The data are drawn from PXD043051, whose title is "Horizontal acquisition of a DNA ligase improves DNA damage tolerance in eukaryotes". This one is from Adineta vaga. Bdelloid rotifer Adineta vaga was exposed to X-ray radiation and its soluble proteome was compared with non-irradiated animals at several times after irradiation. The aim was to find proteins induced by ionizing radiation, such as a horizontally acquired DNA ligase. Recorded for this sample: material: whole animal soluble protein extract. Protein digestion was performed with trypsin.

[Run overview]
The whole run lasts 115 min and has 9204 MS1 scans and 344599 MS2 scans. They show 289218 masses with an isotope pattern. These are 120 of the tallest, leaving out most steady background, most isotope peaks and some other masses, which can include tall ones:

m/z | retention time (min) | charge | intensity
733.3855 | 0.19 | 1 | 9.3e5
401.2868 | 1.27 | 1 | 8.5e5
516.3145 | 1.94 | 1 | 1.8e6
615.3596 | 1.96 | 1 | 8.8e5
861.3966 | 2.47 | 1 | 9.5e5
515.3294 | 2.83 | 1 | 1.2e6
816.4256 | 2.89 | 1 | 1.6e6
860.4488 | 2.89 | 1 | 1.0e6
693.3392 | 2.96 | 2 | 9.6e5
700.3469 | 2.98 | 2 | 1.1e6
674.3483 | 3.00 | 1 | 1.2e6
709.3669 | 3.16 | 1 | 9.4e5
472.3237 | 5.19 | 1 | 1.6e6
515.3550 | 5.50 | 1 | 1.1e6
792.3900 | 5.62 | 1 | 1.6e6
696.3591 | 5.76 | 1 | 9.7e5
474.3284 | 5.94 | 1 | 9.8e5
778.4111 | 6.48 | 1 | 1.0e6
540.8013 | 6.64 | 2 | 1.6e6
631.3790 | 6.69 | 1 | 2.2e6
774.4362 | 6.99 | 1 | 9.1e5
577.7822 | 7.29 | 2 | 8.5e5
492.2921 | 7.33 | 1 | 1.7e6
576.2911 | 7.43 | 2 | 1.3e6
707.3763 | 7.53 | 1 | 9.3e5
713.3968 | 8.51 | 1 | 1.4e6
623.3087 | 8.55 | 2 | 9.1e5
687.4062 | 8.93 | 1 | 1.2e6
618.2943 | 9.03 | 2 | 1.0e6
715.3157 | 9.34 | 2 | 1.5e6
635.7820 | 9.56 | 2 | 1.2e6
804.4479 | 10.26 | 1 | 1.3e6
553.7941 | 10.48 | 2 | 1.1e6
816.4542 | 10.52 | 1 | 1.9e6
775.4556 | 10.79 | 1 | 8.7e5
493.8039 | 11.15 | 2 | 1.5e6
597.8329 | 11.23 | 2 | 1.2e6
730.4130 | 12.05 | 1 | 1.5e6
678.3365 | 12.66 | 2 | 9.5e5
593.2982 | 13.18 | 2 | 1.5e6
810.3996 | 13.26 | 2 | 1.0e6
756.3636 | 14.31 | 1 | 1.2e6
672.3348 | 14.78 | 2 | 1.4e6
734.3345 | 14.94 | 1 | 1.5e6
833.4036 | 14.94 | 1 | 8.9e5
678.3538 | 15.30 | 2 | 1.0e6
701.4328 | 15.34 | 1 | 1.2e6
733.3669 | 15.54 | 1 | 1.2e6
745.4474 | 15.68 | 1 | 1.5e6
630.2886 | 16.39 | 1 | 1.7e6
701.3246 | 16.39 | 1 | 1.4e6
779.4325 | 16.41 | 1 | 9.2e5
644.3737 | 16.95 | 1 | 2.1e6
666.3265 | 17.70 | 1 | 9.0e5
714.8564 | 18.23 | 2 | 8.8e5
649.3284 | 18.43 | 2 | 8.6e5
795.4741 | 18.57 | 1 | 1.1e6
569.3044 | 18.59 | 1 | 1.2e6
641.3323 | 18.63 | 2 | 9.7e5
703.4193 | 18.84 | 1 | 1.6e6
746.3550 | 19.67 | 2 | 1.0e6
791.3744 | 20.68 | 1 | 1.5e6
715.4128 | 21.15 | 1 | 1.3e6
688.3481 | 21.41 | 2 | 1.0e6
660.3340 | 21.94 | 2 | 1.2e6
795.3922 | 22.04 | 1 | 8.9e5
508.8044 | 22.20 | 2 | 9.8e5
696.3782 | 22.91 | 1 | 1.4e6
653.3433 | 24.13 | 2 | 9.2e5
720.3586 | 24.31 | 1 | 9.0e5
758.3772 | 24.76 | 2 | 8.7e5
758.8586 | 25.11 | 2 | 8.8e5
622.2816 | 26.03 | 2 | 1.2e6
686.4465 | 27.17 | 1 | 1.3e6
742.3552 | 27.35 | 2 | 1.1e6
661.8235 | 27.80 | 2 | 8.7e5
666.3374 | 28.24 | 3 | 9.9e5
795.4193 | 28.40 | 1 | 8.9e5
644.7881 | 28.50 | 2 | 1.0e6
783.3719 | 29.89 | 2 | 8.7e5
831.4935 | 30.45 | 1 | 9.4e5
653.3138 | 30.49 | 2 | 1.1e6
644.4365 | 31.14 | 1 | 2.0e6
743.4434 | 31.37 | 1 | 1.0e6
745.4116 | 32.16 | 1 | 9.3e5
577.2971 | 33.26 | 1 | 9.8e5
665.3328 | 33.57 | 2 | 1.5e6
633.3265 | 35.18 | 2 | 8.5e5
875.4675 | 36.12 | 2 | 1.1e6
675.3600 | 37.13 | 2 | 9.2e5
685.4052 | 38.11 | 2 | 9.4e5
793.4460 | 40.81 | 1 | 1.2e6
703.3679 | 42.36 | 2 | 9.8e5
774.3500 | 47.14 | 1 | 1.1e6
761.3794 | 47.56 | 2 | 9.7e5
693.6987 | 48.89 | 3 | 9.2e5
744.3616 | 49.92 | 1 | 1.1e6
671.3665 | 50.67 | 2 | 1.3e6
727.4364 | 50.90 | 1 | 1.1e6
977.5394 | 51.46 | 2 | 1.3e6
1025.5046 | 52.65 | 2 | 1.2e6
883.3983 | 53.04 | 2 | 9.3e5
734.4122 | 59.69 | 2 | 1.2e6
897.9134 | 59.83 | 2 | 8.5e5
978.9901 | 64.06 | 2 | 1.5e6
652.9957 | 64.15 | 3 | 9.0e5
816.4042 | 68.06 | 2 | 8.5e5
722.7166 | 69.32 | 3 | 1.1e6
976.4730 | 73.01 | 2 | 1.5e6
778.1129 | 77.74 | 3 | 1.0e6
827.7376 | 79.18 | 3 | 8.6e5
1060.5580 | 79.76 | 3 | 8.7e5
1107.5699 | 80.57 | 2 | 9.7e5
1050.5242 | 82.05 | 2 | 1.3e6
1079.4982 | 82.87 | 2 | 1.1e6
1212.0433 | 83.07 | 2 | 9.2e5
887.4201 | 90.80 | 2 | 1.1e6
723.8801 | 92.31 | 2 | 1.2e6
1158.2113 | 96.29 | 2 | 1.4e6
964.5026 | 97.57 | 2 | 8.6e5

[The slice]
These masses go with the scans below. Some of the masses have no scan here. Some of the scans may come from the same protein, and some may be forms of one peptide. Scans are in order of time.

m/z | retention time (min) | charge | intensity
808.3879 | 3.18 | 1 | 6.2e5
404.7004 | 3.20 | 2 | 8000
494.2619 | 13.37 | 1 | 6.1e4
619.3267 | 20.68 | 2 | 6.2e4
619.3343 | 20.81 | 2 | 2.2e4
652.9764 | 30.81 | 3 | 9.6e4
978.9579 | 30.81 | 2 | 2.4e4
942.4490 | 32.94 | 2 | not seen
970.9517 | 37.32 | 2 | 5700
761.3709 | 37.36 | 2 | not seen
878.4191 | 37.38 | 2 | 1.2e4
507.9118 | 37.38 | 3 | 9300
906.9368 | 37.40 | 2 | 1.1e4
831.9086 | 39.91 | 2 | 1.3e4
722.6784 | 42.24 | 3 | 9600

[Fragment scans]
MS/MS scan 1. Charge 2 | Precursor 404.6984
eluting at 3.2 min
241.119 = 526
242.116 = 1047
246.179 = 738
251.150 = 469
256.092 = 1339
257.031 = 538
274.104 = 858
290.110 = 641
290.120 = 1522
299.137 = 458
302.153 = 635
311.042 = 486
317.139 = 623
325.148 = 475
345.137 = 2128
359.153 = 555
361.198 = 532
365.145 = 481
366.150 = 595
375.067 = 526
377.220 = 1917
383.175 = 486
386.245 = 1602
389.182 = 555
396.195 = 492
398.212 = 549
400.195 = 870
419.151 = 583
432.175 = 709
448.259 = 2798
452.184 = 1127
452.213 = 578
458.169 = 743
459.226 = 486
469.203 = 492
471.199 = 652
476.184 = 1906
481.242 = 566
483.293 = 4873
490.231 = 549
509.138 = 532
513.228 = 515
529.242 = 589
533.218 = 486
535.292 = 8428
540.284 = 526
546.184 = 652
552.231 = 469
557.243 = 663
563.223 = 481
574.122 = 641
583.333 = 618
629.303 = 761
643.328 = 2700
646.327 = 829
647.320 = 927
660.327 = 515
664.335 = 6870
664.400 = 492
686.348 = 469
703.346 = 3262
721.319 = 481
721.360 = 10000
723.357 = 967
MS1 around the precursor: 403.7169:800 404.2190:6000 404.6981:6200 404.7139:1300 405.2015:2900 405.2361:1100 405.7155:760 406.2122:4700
Match: SGEAAM[Oxidation]VK - good, 95%
Protein: Elongation factor 1-alpha (EDS130_LOCUS36439, A0A815LK59, Adineta ricciae)
Peak labels: 246.179 is y2 | 256.092 is b3-H2O | 274.104 is b3 | 345.137 is b4 | 535.292 is y5 | 563.223 is b6 | 646.327 is y6-H2O | 664.335 is y6 | 703.346 is y7-H2O | 721.360 is y7

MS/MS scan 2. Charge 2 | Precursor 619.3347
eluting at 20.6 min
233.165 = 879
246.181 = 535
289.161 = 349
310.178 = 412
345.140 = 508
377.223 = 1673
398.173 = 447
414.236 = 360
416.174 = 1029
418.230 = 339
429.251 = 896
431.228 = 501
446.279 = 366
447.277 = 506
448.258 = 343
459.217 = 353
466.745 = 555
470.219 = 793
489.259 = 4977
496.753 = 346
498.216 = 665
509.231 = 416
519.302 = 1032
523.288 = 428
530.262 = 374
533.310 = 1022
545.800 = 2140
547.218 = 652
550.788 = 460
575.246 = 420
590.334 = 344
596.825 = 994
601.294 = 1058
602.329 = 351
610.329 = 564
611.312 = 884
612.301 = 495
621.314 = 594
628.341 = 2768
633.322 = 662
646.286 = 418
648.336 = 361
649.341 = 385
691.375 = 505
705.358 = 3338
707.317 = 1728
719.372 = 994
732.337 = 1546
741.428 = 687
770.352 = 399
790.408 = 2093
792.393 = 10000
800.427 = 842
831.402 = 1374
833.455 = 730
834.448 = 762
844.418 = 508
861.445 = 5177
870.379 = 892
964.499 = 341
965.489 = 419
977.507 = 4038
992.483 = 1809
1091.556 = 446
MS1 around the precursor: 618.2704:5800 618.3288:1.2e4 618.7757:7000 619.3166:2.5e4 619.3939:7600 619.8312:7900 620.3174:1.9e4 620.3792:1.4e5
Match: FLK[Carbamidomethyl]SGEAAMVK - good, 90%
Protein: Elongation factor 1-alpha (EDS130_LOCUS36439, A0A815LK59, Adineta ricciae)
Peak labels: 233.165 is a2 | 246.181 is y2 | 345.140 is int(SGEA) | 377.223 is y3 | 429.251 is b3-NH3 | 431.228 is b8++ | 446.279 is b3 | 448.258 is y4 | 459.217 is int(K[Carbamidomethyl]SGE) | 489.259 is y9++ | 496.753 is b9++ | 519.302 is y5 | 533.310 is b4 | 545.800 is y10++ | 590.334 is b5 | 610.329 is p-H2O++ | 648.336 is y6 | 691.375 is a6 | 705.358 is y7 | 719.372 is b6 | 790.408 is b7 | 792.393 is y8 | 833.455 is a8 | 844.418 is b8-NH3 | 861.445 is b8 | 964.499 is a9 | 977.507 is y9 | 992.483 is b9 | 1091.556 is b10

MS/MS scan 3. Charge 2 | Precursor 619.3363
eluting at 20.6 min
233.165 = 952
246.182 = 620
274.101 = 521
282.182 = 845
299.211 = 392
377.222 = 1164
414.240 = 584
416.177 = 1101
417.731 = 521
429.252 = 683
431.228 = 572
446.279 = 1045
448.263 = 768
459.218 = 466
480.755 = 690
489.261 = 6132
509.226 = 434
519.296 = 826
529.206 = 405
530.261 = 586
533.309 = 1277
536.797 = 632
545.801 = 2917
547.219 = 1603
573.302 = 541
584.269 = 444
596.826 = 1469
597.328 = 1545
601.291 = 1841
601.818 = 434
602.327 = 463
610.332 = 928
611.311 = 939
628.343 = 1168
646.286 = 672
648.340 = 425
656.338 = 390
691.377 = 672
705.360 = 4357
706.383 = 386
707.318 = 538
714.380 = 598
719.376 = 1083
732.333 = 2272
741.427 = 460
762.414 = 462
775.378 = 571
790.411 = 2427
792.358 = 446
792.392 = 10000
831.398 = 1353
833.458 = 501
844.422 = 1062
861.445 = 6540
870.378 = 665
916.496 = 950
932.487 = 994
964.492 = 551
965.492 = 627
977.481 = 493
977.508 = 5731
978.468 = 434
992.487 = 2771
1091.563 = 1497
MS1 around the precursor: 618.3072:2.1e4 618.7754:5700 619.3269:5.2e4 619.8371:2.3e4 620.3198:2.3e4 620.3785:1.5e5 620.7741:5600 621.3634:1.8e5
Same precursor as scan 2 and at about the same time. Shared peaks include that scan's y4, y5, y6, y7, y8, y9, y9++ and y10++.
Match: FLK[Carbamidomethyl]SGEAAMVK - good, 90%
Protein: Elongation factor 1-alpha (EDS130_LOCUS36439, A0A815LK59, Adineta ricciae)
Peak labels: 233.165 is a2 | 246.182 is y2 | 274.101 is int(SGE) | 377.222 is y3 | 429.252 is b3-NH3 | 431.228 is b8++ | 446.279 is b3 | 448.263 is y4 | 459.218 is int(K[Carbamidomethyl]SGE) | 489.261 is y9++ | 519.296 is y5 | 533.309 is b4 | 536.797 is y10-H2O++ | 545.801 is y10++ | 573.302 is b5-NH3 | 610.332 is p-H2O++ | 648.340 is y6 | 691.377 is a6 | 705.360 is y7 | 719.376 is b6 | 762.414 is a7 | 790.411 is b7 | 792.392 is y8 | 833.458 is a8 | 844.422 is b8-NH3 | 861.445 is b8 | 964.492 is a9 | 965.492 is a9 iso1 | 977.508 is y9 | 992.487 is b9 | 1091.563 is b10

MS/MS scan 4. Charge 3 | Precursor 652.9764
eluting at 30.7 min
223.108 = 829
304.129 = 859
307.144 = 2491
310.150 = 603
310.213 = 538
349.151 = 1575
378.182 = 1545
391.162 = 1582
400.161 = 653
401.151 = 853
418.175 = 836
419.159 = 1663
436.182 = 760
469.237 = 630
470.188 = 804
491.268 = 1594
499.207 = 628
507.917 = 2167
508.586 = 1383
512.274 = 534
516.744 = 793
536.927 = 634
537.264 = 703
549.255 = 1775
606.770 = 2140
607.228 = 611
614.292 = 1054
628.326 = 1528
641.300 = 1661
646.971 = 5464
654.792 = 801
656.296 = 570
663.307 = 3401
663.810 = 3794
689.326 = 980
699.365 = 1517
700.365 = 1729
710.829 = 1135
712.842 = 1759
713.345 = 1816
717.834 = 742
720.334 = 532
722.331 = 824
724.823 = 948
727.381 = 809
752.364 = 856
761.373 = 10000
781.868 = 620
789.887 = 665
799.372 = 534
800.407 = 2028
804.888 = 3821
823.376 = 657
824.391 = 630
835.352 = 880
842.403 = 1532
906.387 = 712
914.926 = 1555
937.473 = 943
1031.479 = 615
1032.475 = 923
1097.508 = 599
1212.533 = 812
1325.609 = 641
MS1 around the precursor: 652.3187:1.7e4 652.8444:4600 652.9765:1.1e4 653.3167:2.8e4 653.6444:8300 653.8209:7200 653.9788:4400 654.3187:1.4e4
Match: none found

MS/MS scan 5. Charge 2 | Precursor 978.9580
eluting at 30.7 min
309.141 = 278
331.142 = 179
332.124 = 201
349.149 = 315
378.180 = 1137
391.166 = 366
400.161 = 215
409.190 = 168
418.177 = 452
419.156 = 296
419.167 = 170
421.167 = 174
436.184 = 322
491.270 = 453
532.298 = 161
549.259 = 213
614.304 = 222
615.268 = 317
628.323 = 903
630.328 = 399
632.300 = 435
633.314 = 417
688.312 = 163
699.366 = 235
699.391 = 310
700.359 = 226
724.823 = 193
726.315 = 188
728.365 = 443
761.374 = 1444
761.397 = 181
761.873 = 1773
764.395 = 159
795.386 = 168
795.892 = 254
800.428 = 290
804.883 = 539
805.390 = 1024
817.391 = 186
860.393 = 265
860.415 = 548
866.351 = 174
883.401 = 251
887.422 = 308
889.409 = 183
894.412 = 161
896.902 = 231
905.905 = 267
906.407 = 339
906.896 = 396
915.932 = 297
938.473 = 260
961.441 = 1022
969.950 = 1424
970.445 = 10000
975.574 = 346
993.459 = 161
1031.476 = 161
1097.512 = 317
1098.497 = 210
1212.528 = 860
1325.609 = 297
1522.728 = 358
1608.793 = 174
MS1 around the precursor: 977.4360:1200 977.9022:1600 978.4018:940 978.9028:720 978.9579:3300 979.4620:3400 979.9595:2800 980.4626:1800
Match: no confident match

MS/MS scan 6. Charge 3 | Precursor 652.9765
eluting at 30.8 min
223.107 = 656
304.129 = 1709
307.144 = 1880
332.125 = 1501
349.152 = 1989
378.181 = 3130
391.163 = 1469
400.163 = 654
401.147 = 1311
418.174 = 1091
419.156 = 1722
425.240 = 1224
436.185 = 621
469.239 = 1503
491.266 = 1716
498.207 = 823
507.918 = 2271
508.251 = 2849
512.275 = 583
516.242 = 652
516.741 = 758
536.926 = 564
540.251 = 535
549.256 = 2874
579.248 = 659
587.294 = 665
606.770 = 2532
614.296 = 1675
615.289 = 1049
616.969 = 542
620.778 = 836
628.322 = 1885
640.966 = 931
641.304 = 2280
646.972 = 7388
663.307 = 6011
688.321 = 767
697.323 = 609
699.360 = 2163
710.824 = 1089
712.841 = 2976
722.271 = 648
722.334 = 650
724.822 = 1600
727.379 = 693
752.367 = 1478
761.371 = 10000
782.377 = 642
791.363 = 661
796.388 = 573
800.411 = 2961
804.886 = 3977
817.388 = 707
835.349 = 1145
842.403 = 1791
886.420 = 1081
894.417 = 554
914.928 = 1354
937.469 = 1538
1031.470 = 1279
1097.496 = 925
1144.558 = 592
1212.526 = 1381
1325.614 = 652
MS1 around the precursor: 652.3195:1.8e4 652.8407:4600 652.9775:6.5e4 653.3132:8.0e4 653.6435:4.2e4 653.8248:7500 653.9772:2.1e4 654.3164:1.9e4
Match: none found

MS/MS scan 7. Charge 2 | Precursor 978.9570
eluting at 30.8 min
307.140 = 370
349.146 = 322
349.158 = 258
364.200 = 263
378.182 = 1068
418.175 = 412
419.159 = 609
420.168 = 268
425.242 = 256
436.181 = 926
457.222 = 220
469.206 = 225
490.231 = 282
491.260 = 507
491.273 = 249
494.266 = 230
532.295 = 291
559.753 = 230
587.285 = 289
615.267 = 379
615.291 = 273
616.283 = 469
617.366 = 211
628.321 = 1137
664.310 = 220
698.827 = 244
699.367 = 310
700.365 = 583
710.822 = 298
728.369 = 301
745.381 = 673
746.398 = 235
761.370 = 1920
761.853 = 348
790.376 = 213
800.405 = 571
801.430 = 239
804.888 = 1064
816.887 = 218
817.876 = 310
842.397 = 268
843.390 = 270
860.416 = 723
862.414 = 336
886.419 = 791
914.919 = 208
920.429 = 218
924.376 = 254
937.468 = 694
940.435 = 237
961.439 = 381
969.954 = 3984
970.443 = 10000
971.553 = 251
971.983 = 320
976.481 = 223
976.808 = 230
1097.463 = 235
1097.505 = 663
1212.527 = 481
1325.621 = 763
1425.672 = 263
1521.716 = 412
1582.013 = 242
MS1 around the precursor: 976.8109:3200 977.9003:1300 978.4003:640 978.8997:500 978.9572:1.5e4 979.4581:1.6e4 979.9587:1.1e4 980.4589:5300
Match: unidentified

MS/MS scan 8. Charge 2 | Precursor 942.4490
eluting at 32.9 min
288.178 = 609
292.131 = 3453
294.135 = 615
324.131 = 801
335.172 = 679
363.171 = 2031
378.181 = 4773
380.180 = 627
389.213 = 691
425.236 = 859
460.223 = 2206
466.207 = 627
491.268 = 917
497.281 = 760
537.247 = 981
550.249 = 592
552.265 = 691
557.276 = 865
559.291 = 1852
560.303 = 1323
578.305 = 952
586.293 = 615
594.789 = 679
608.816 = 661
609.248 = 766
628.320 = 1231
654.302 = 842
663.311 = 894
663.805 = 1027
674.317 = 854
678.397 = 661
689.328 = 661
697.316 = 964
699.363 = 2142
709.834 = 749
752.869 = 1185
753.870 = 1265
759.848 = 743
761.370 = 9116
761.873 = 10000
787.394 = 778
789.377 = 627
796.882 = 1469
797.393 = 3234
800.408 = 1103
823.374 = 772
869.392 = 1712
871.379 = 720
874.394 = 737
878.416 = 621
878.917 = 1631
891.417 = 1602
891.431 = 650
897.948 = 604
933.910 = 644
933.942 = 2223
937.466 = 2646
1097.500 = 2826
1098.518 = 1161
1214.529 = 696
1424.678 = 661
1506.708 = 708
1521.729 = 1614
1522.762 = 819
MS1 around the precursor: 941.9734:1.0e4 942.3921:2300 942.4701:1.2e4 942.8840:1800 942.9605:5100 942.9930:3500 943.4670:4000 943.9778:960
Match: AGYAPVLDC[Carbamidomethyl]HTAHIAC[Carbamidomethyl]K - firm, 99%
Protein: Elongation factor 1-alpha (EDS130_LOCUS36439, A0A815LK59, Adineta ricciae)
Peak labels: 292.131 is b3 | 335.172 is a4 | 363.171 is b4 | 378.181 is y3 | 460.223 is b5 | 491.268 is y4 | 559.291 is b6 | 628.320 is y5 | 654.302 is y11-H2O++ | 663.311 is y11++ | 697.316 is b13++ | 699.363 is y6 | 752.869 is y13-NH3++ | 753.870 is b14++ | 761.370 is y13++ | 761.873 is y13++ iso1 | 787.394 is b8 | 789.377 is b15++ | 796.882 is y14++ | 800.408 is y7 | 869.392 is b16++ | 878.416 is y15++ | 933.942 is p-NH3++ | 937.466 is y8 | 1097.500 is y9 | 1424.678 is y12 | 1506.708 is b14 | 1521.729 is y13

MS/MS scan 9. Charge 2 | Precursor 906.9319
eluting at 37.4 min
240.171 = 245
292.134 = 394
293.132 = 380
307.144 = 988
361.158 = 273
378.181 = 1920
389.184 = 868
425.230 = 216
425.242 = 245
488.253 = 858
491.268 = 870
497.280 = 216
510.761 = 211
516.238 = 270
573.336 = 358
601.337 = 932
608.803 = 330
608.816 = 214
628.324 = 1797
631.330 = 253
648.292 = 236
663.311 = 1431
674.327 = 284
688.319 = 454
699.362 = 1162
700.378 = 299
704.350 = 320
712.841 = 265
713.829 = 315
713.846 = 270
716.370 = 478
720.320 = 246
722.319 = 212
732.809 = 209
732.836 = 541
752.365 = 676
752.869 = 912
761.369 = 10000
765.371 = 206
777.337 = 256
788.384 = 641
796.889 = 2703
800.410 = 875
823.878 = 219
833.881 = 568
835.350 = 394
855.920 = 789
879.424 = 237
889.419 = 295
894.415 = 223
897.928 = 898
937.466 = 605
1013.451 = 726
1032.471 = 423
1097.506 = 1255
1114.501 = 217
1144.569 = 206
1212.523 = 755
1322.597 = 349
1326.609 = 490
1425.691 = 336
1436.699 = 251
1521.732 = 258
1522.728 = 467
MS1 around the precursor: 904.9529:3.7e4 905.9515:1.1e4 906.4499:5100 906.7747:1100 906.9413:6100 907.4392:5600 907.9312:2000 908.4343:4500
Against scan 8, this peptide measures about 71.03 Da lighter. The peaks in common include that scan's y6, y7, y8, y9, y11++, y13, y13++ and y14++. Moved by the same mass, divided by the ion's charge: scan 8's b4 to 292.134 (b3 here), b5 to 389.184 (b4 here), b6 to 488.253 (b5 here), b8 to 716.370 (b7 here), b16++ to 833.881 (b15++ here).
Match: GYAPVLDC[Carbamidomethyl]HTAHIAC[Carbamidomethyl]K - firm, 99%
Protein: Elongation factor 1-alpha (EDS130_LOCUS36439, A0A815LK59, Adineta ricciae)
Peak labels: 292.134 is b3 | 307.144 is y2 | 361.158 is y3-NH3 | 378.181 is y3 | 389.184 is b4 | 425.242 is int(PVLD) | 488.253 is b5 | 491.268 is y4 | 601.337 is b6 | 628.324 is y5 | 663.311 is y11++ | 699.362 is y6 | 712.841 is y12++ | 716.370 is b7 | 752.365 is y13-H2O++ | 752.869 is y13-H2O++ iso1 | 761.369 is y13++ | 788.384 is y14-NH3++ | 796.889 is y14++ | 800.410 is y7 | 833.881 is b15++ | 897.928 is p-H2O++ | 937.466 is y8 | 1013.451 is b9 | 1097.506 is y9 | 1114.501 is b10 | 1212.523 is y10 | 1322.597 is b12 | 1521.732 is y13 | 1522.728 is y13 iso1

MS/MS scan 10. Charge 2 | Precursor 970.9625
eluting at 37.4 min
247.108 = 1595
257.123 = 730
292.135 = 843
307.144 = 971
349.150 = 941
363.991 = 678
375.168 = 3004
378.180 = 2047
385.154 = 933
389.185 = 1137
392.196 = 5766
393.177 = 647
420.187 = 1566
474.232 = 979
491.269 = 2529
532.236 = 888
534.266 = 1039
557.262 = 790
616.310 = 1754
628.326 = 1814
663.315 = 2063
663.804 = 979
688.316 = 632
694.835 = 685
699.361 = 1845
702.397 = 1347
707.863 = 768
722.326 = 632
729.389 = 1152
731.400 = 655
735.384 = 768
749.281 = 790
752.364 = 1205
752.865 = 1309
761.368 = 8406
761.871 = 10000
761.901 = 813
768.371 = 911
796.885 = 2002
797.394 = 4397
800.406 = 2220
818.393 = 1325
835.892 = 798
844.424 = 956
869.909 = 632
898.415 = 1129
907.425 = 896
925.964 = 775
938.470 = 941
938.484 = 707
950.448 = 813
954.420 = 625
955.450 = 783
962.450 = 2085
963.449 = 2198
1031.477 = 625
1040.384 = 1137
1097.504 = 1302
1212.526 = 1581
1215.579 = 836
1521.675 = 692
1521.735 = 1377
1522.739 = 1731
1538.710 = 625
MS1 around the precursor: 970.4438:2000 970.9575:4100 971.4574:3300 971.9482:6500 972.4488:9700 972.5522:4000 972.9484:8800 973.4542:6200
Against scan 8, the neutral mass is about 57.03 Da heavier. Recurring here: that scan's y5, y6, y7, y9, y11++, y13, y13++ and y14++. Shifted by that mass: scan 8's b3 to 349.150 (b4 here), b4 to 420.187 (b5 here), b6 to 616.310 (b7 here), b8 to 844.424 (b9 here).
Match: GAGYAPVLDC[Carbamidomethyl]HTAHIAC[Carbamidomethyl]K - firm, 99%
Protein: Elongation factor 1-alpha (EDS130_LOCUS36439, A0A815LK59, Adineta ricciae)
Peak labels: 307.144 is y2 | 349.150 is b4 | 378.180 is y3 | 389.185 is int(GYAP) | 392.196 is a5 | 420.187 is b5 | 474.232 is y4-NH3 | 491.269 is y4 | 616.310 is b7 | 628.326 is y5 | 663.315 is y11++ | 699.361 is y6 | 722.326 is int(PVLDC[Carbamidomethyl]H) | 729.389 is b8 | 752.364 is y13-H2O++ | 752.865 is y13-NH3++ | 761.368 is y13++ | 761.871 is y13++ iso1 | 796.885 is y14++ | 800.406 is y7 | 844.424 is b9 | 869.909 is y15-NH3++ | 898.415 is y16-NH3++ | 962.450 is p-NH3++ | 1097.504 is y9 | 1212.526 is y10 | 1521.735 is y13 | 1522.739 is y13 iso1

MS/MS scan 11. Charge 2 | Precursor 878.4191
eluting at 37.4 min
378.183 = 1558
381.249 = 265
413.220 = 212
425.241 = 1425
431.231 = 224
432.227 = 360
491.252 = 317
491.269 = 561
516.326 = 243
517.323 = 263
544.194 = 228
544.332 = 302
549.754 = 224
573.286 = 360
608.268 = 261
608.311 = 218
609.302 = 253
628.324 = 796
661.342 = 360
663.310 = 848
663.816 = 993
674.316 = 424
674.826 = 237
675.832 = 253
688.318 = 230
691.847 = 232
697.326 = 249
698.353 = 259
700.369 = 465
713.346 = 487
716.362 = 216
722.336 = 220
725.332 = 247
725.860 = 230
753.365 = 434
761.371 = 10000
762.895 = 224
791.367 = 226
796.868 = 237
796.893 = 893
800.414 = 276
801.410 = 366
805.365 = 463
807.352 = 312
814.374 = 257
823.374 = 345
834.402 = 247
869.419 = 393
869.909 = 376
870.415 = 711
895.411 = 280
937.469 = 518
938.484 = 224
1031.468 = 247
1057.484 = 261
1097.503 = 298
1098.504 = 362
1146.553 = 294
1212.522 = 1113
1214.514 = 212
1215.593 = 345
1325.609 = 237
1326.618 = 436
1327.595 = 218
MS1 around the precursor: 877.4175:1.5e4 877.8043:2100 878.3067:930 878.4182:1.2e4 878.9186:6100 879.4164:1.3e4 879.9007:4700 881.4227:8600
Relative to scan 9, the neutral mass is about 57.03 Da lighter. Shared peaks include scan 9's y5, y7, y8, y9, y10, y11++, y13++ and y14++. Moved by the same mass, divided by the ion's charge: scan 9's b5 to 431.231 (b4 here), b10 to 1057.484 (b9 here), b15++ to 805.365 (b14++ here).
Match: YAPVLDC[Carbamidomethyl]HTAHIAC[Carbamidomethyl]K - firm, 99%
Protein: Elongation factor 1-alpha (EDS130_LOCUS36439, A0A815LK59, Adineta ricciae)
Peak labels: 378.183 is y3 | 381.249 is int(APVL) | 413.220 is b4-H2O | 425.241 is int(PVLD) | 431.231 is b4 | 491.269 is y4 | 628.324 is y5 | 663.310 is y11++ | 663.816 is y11++ iso1 | 722.336 is int(PVLDC[Carbamidomethyl]H) | 761.371 is y13++ | 796.893 is y14++ | 800.414 is y7 | 805.365 is b14++ | 869.419 is p-H2O++ | 869.909 is p-NH3++ | 870.415 is p-NH3++ iso1 | 937.469 is y8 | 1057.484 is b9 | 1097.503 is y9 | 1098.504 is y9 iso1 | 1212.522 is y10 | 1325.609 is y11

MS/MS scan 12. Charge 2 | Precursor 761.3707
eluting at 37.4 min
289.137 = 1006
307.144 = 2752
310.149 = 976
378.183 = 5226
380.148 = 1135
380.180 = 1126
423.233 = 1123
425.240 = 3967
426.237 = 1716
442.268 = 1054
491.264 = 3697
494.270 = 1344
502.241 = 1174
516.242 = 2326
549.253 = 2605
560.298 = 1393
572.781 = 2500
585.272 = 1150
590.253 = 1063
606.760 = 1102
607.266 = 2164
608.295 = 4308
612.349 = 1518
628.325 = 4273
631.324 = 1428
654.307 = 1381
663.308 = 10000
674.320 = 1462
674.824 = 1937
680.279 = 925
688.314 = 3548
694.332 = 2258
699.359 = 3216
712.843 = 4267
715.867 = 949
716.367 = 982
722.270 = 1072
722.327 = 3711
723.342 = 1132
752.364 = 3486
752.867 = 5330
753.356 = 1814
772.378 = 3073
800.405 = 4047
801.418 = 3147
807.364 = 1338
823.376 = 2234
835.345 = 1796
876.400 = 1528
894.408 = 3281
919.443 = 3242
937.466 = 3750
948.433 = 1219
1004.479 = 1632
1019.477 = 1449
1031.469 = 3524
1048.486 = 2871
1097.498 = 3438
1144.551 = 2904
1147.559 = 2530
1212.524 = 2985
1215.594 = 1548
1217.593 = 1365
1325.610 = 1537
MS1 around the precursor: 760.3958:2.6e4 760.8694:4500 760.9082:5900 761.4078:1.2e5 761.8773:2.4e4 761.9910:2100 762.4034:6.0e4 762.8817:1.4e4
Relative to scan 11, this peptide measures about 234.10 Da lighter. Recurring here: that scan's y4, y5, y7, y8, y9, y10, y11 and y11++. Shifted by that mass, divided by the ion's charge: scan 11's b9 to 823.376 (b7 here), b14++ to 688.314 (b12++ here).
Match: PVLDC[Carbamidomethyl]HTAHIAC[Carbamidomethyl]K - firm, 99%
Protein: Elongation factor 1-alpha (EDS130_LOCUS36439, A0A815LK59, Adineta ricciae)
Peak labels: 307.144 is y2 | 310.149 is int(HTA) | 378.183 is y3 | 423.233 is int(TAHI) | 425.240 is b4 | 491.264 is y4 | 516.242 is b9++ | 549.253 is y9++ | 572.781 is b10++ | 585.272 is b5 | 606.760 is y10++ | 608.295 is b11++ | 628.325 is y5 | 654.307 is y11-H2O++ | 663.308 is y11++ | 688.314 is b12++ | 694.332 is a6 | 699.359 is y6 | 712.843 is y12++ | 722.327 is b6 | 752.364 is p-H2O++ | 752.867 is p-H2O++ iso1 | 800.405 is y7 | 823.376 is b7 | 876.400 is b8-H2O | 894.408 is b8 | 937.466 is y8 | 1031.469 is b9 | 1097.498 is y9 | 1144.551 is b10 | 1212.524 is y10 | 1215.594 is b11 | 1325.610 is y11

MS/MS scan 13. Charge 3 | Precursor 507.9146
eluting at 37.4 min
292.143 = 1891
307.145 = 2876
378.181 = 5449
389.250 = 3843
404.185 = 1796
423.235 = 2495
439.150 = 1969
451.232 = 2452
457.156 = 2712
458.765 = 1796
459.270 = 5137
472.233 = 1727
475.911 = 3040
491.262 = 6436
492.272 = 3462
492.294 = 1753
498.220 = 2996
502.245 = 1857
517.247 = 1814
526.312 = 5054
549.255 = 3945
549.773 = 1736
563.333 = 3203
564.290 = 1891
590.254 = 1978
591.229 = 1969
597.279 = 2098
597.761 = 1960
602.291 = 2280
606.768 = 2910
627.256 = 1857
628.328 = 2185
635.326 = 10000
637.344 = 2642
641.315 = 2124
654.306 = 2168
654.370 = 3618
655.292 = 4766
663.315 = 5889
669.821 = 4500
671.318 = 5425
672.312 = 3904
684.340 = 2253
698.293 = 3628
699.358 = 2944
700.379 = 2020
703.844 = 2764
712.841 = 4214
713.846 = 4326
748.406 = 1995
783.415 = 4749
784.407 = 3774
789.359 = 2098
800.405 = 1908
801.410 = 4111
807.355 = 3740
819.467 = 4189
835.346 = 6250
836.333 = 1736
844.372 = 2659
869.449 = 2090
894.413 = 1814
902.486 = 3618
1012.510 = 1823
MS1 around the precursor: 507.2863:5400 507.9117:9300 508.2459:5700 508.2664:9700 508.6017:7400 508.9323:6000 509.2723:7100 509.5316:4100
Same neutral mass as scan 12, at another charge and at about the same time. Shared peaks include scan 12's y4, y5, y6, y7, y9++, y10++, y11++ and y12++.
Match: PVLDC[Carbamidomethyl]HTAHIAC[Carbamidomethyl]K - firm, 99%
Protein: Elongation factor 1-alpha (EDS130_LOCUS36439, A0A815LK59, Adineta ricciae)
Peak labels: 307.145 is y2 | 378.181 is y3 | 423.235 is int(TAHI) | 491.262 is y4 | 502.245 is p-NH3+++ | 549.255 is y9++ | 597.761 is y10-H2O++ | 606.768 is y10++ | 628.328 is y5 | 654.306 is y11-H2O++ | 663.315 is y11++ | 699.358 is y6 | 703.844 is y12-H2O++ | 712.841 is y12++ | 800.405 is y7 | 894.413 is b8

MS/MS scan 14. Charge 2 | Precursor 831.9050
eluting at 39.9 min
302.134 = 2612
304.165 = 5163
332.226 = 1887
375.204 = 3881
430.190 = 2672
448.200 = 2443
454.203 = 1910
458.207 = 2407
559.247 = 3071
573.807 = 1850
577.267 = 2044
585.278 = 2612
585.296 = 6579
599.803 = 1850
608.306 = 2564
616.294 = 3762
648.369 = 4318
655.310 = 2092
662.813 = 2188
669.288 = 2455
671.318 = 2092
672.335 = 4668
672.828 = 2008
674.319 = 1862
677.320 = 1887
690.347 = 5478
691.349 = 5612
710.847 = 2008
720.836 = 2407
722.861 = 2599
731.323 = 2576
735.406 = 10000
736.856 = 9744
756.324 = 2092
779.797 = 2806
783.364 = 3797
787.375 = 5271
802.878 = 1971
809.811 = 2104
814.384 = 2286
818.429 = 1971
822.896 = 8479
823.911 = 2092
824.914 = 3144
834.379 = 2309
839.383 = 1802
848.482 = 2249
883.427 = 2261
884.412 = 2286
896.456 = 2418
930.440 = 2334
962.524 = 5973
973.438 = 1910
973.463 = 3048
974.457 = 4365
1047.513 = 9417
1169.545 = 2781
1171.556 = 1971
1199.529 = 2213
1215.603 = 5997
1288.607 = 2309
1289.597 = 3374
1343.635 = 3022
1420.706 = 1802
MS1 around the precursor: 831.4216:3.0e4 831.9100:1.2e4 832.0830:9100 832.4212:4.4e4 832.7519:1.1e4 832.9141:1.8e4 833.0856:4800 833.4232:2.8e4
Match: GFVASDIKNDPAQETA - firm, 99%
Protein: Elongation factor 1-alpha (EDS130_LOCUS36439, A0A815LK59, Adineta ricciae)
Peak labels: 302.134 is y3-H2O | 304.165 is b3 | 375.204 is b4 | 430.190 is y4-H2O | 448.200 is y4 | 559.247 is b6-H2O | 577.267 is b6 | 608.306 is b12++ | 616.294 is y6 | 671.318 is y13-H2O++ | 672.335 is b13++ | 690.347 is b7 | 731.323 is y7 | 736.856 is b14++ | 787.375 is b15++ | 822.896 is p-H2O++ | 973.463 is y9 | 1047.513 is b10 | 1215.603 is b12 | 1288.607 is y12

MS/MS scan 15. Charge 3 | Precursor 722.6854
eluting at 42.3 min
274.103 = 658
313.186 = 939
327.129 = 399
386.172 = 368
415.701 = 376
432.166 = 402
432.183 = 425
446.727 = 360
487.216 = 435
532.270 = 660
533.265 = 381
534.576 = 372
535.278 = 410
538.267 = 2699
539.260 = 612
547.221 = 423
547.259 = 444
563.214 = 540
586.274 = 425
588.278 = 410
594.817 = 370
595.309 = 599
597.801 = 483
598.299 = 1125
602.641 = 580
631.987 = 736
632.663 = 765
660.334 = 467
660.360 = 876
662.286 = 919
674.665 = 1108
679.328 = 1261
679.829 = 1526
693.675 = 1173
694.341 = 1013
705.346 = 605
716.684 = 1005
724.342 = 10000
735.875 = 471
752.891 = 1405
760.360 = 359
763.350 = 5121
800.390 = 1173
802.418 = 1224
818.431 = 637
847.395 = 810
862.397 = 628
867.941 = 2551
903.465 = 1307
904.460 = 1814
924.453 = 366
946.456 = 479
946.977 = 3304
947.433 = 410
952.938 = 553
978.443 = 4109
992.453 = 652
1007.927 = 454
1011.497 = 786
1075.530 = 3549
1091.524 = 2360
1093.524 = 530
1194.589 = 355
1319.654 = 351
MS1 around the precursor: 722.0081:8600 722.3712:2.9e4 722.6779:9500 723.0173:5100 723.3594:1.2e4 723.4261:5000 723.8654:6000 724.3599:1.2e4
Match: SGEAAM[Oxidation]VK[Carbamidomethyl]MIPSKPMC[Carbamidomethyl]VEK - tentative, 40%
Protein: Elongation factor 1-alpha (EDS130_LOCUS36439, A0A815LK59, Adineta ricciae), if the peptide is right
Peak labels: 274.103 is b3 | 313.186 is int(PSK) | 327.129 is b4-H2O | 538.267 is y9++ | 563.214 is b6 | 586.274 is b11-NH3++ | 594.817 is y10++ | 660.334 is y11++ | 662.286 is b7 | 674.665 is y17+++ | 693.675 is y18+++ | 716.684 is p-H2O+++ | 752.891 is y12++ | 763.350 is y6 | 802.418 is y13++ | 847.395 is b8 | 946.977 is y16++ | 978.443 is b9 | 1011.497 is y17++ | 1075.530 is y9 | 1091.524 is b10 | 1319.654 is y11

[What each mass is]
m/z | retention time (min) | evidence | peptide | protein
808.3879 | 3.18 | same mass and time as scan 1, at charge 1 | SGEAAM[Oxidation]VK | Elongation factor 1-alpha (A0A815LK59)
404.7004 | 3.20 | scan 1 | SGEAAM[Oxidation]VK | Elongation factor 1-alpha (A0A815LK59)
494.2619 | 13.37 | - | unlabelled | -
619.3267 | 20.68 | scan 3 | FLK[Carbamidomethyl]SGEAAMVK | Elongation factor 1-alpha (A0A815LK59)
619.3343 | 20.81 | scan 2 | FLK[Carbamidomethyl]SGEAAMVK | Elongation factor 1-alpha (A0A815LK59)
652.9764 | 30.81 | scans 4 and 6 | unlabelled | -
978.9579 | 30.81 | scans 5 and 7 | unlabelled | -
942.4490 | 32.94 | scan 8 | AGYAPVLDC[Carbamidomethyl]HTAHIAC[Carbamidomethyl]K | Elongation factor 1-alpha (A0A815LK59)
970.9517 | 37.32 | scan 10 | GAGYAPVLDC[Carbamidomethyl]HTAHIAC[Carbamidomethyl]K | Elongation factor 1-alpha (A0A815LK59)
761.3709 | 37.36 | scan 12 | PVLDC[Carbamidomethyl]HTAHIAC[Carbamidomethyl]K | Elongation factor 1-alpha (A0A815LK59)
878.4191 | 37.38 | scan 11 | YAPVLDC[Carbamidomethyl]HTAHIAC[Carbamidomethyl]K | Elongation factor 1-alpha (A0A815LK59)
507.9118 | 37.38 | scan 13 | PVLDC[Carbamidomethyl]HTAHIAC[Carbamidomethyl]K | Elongation factor 1-alpha (A0A815LK59)
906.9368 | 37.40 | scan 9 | GYAPVLDC[Carbamidomethyl]HTAHIAC[Carbamidomethyl]K | Elongation factor 1-alpha (A0A815LK59)
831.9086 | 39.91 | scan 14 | GFVASDIKNDPAQETA | Elongation factor 1-alpha (A0A815LK59)
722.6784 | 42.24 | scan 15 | SGEAAM[Oxidation]VK[Carbamidomethyl]MIPSKPMC[Carbamidomethyl]VEK (only a guess) | Elongation factor 1-alpha (A0A815LK59), if the peptide is right

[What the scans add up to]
- Scans 1, 2, 3, 8, 9, 10, 11, 12, 13 and 14: 8 peptides of Elongation factor 1-alpha (EDS130_LOCUS36439, A0A815LK59, Adineta ricciae). These scans cover residues 323-338, 354-371 and 393-403 of its 464 residues. Scan 15 may belong here too.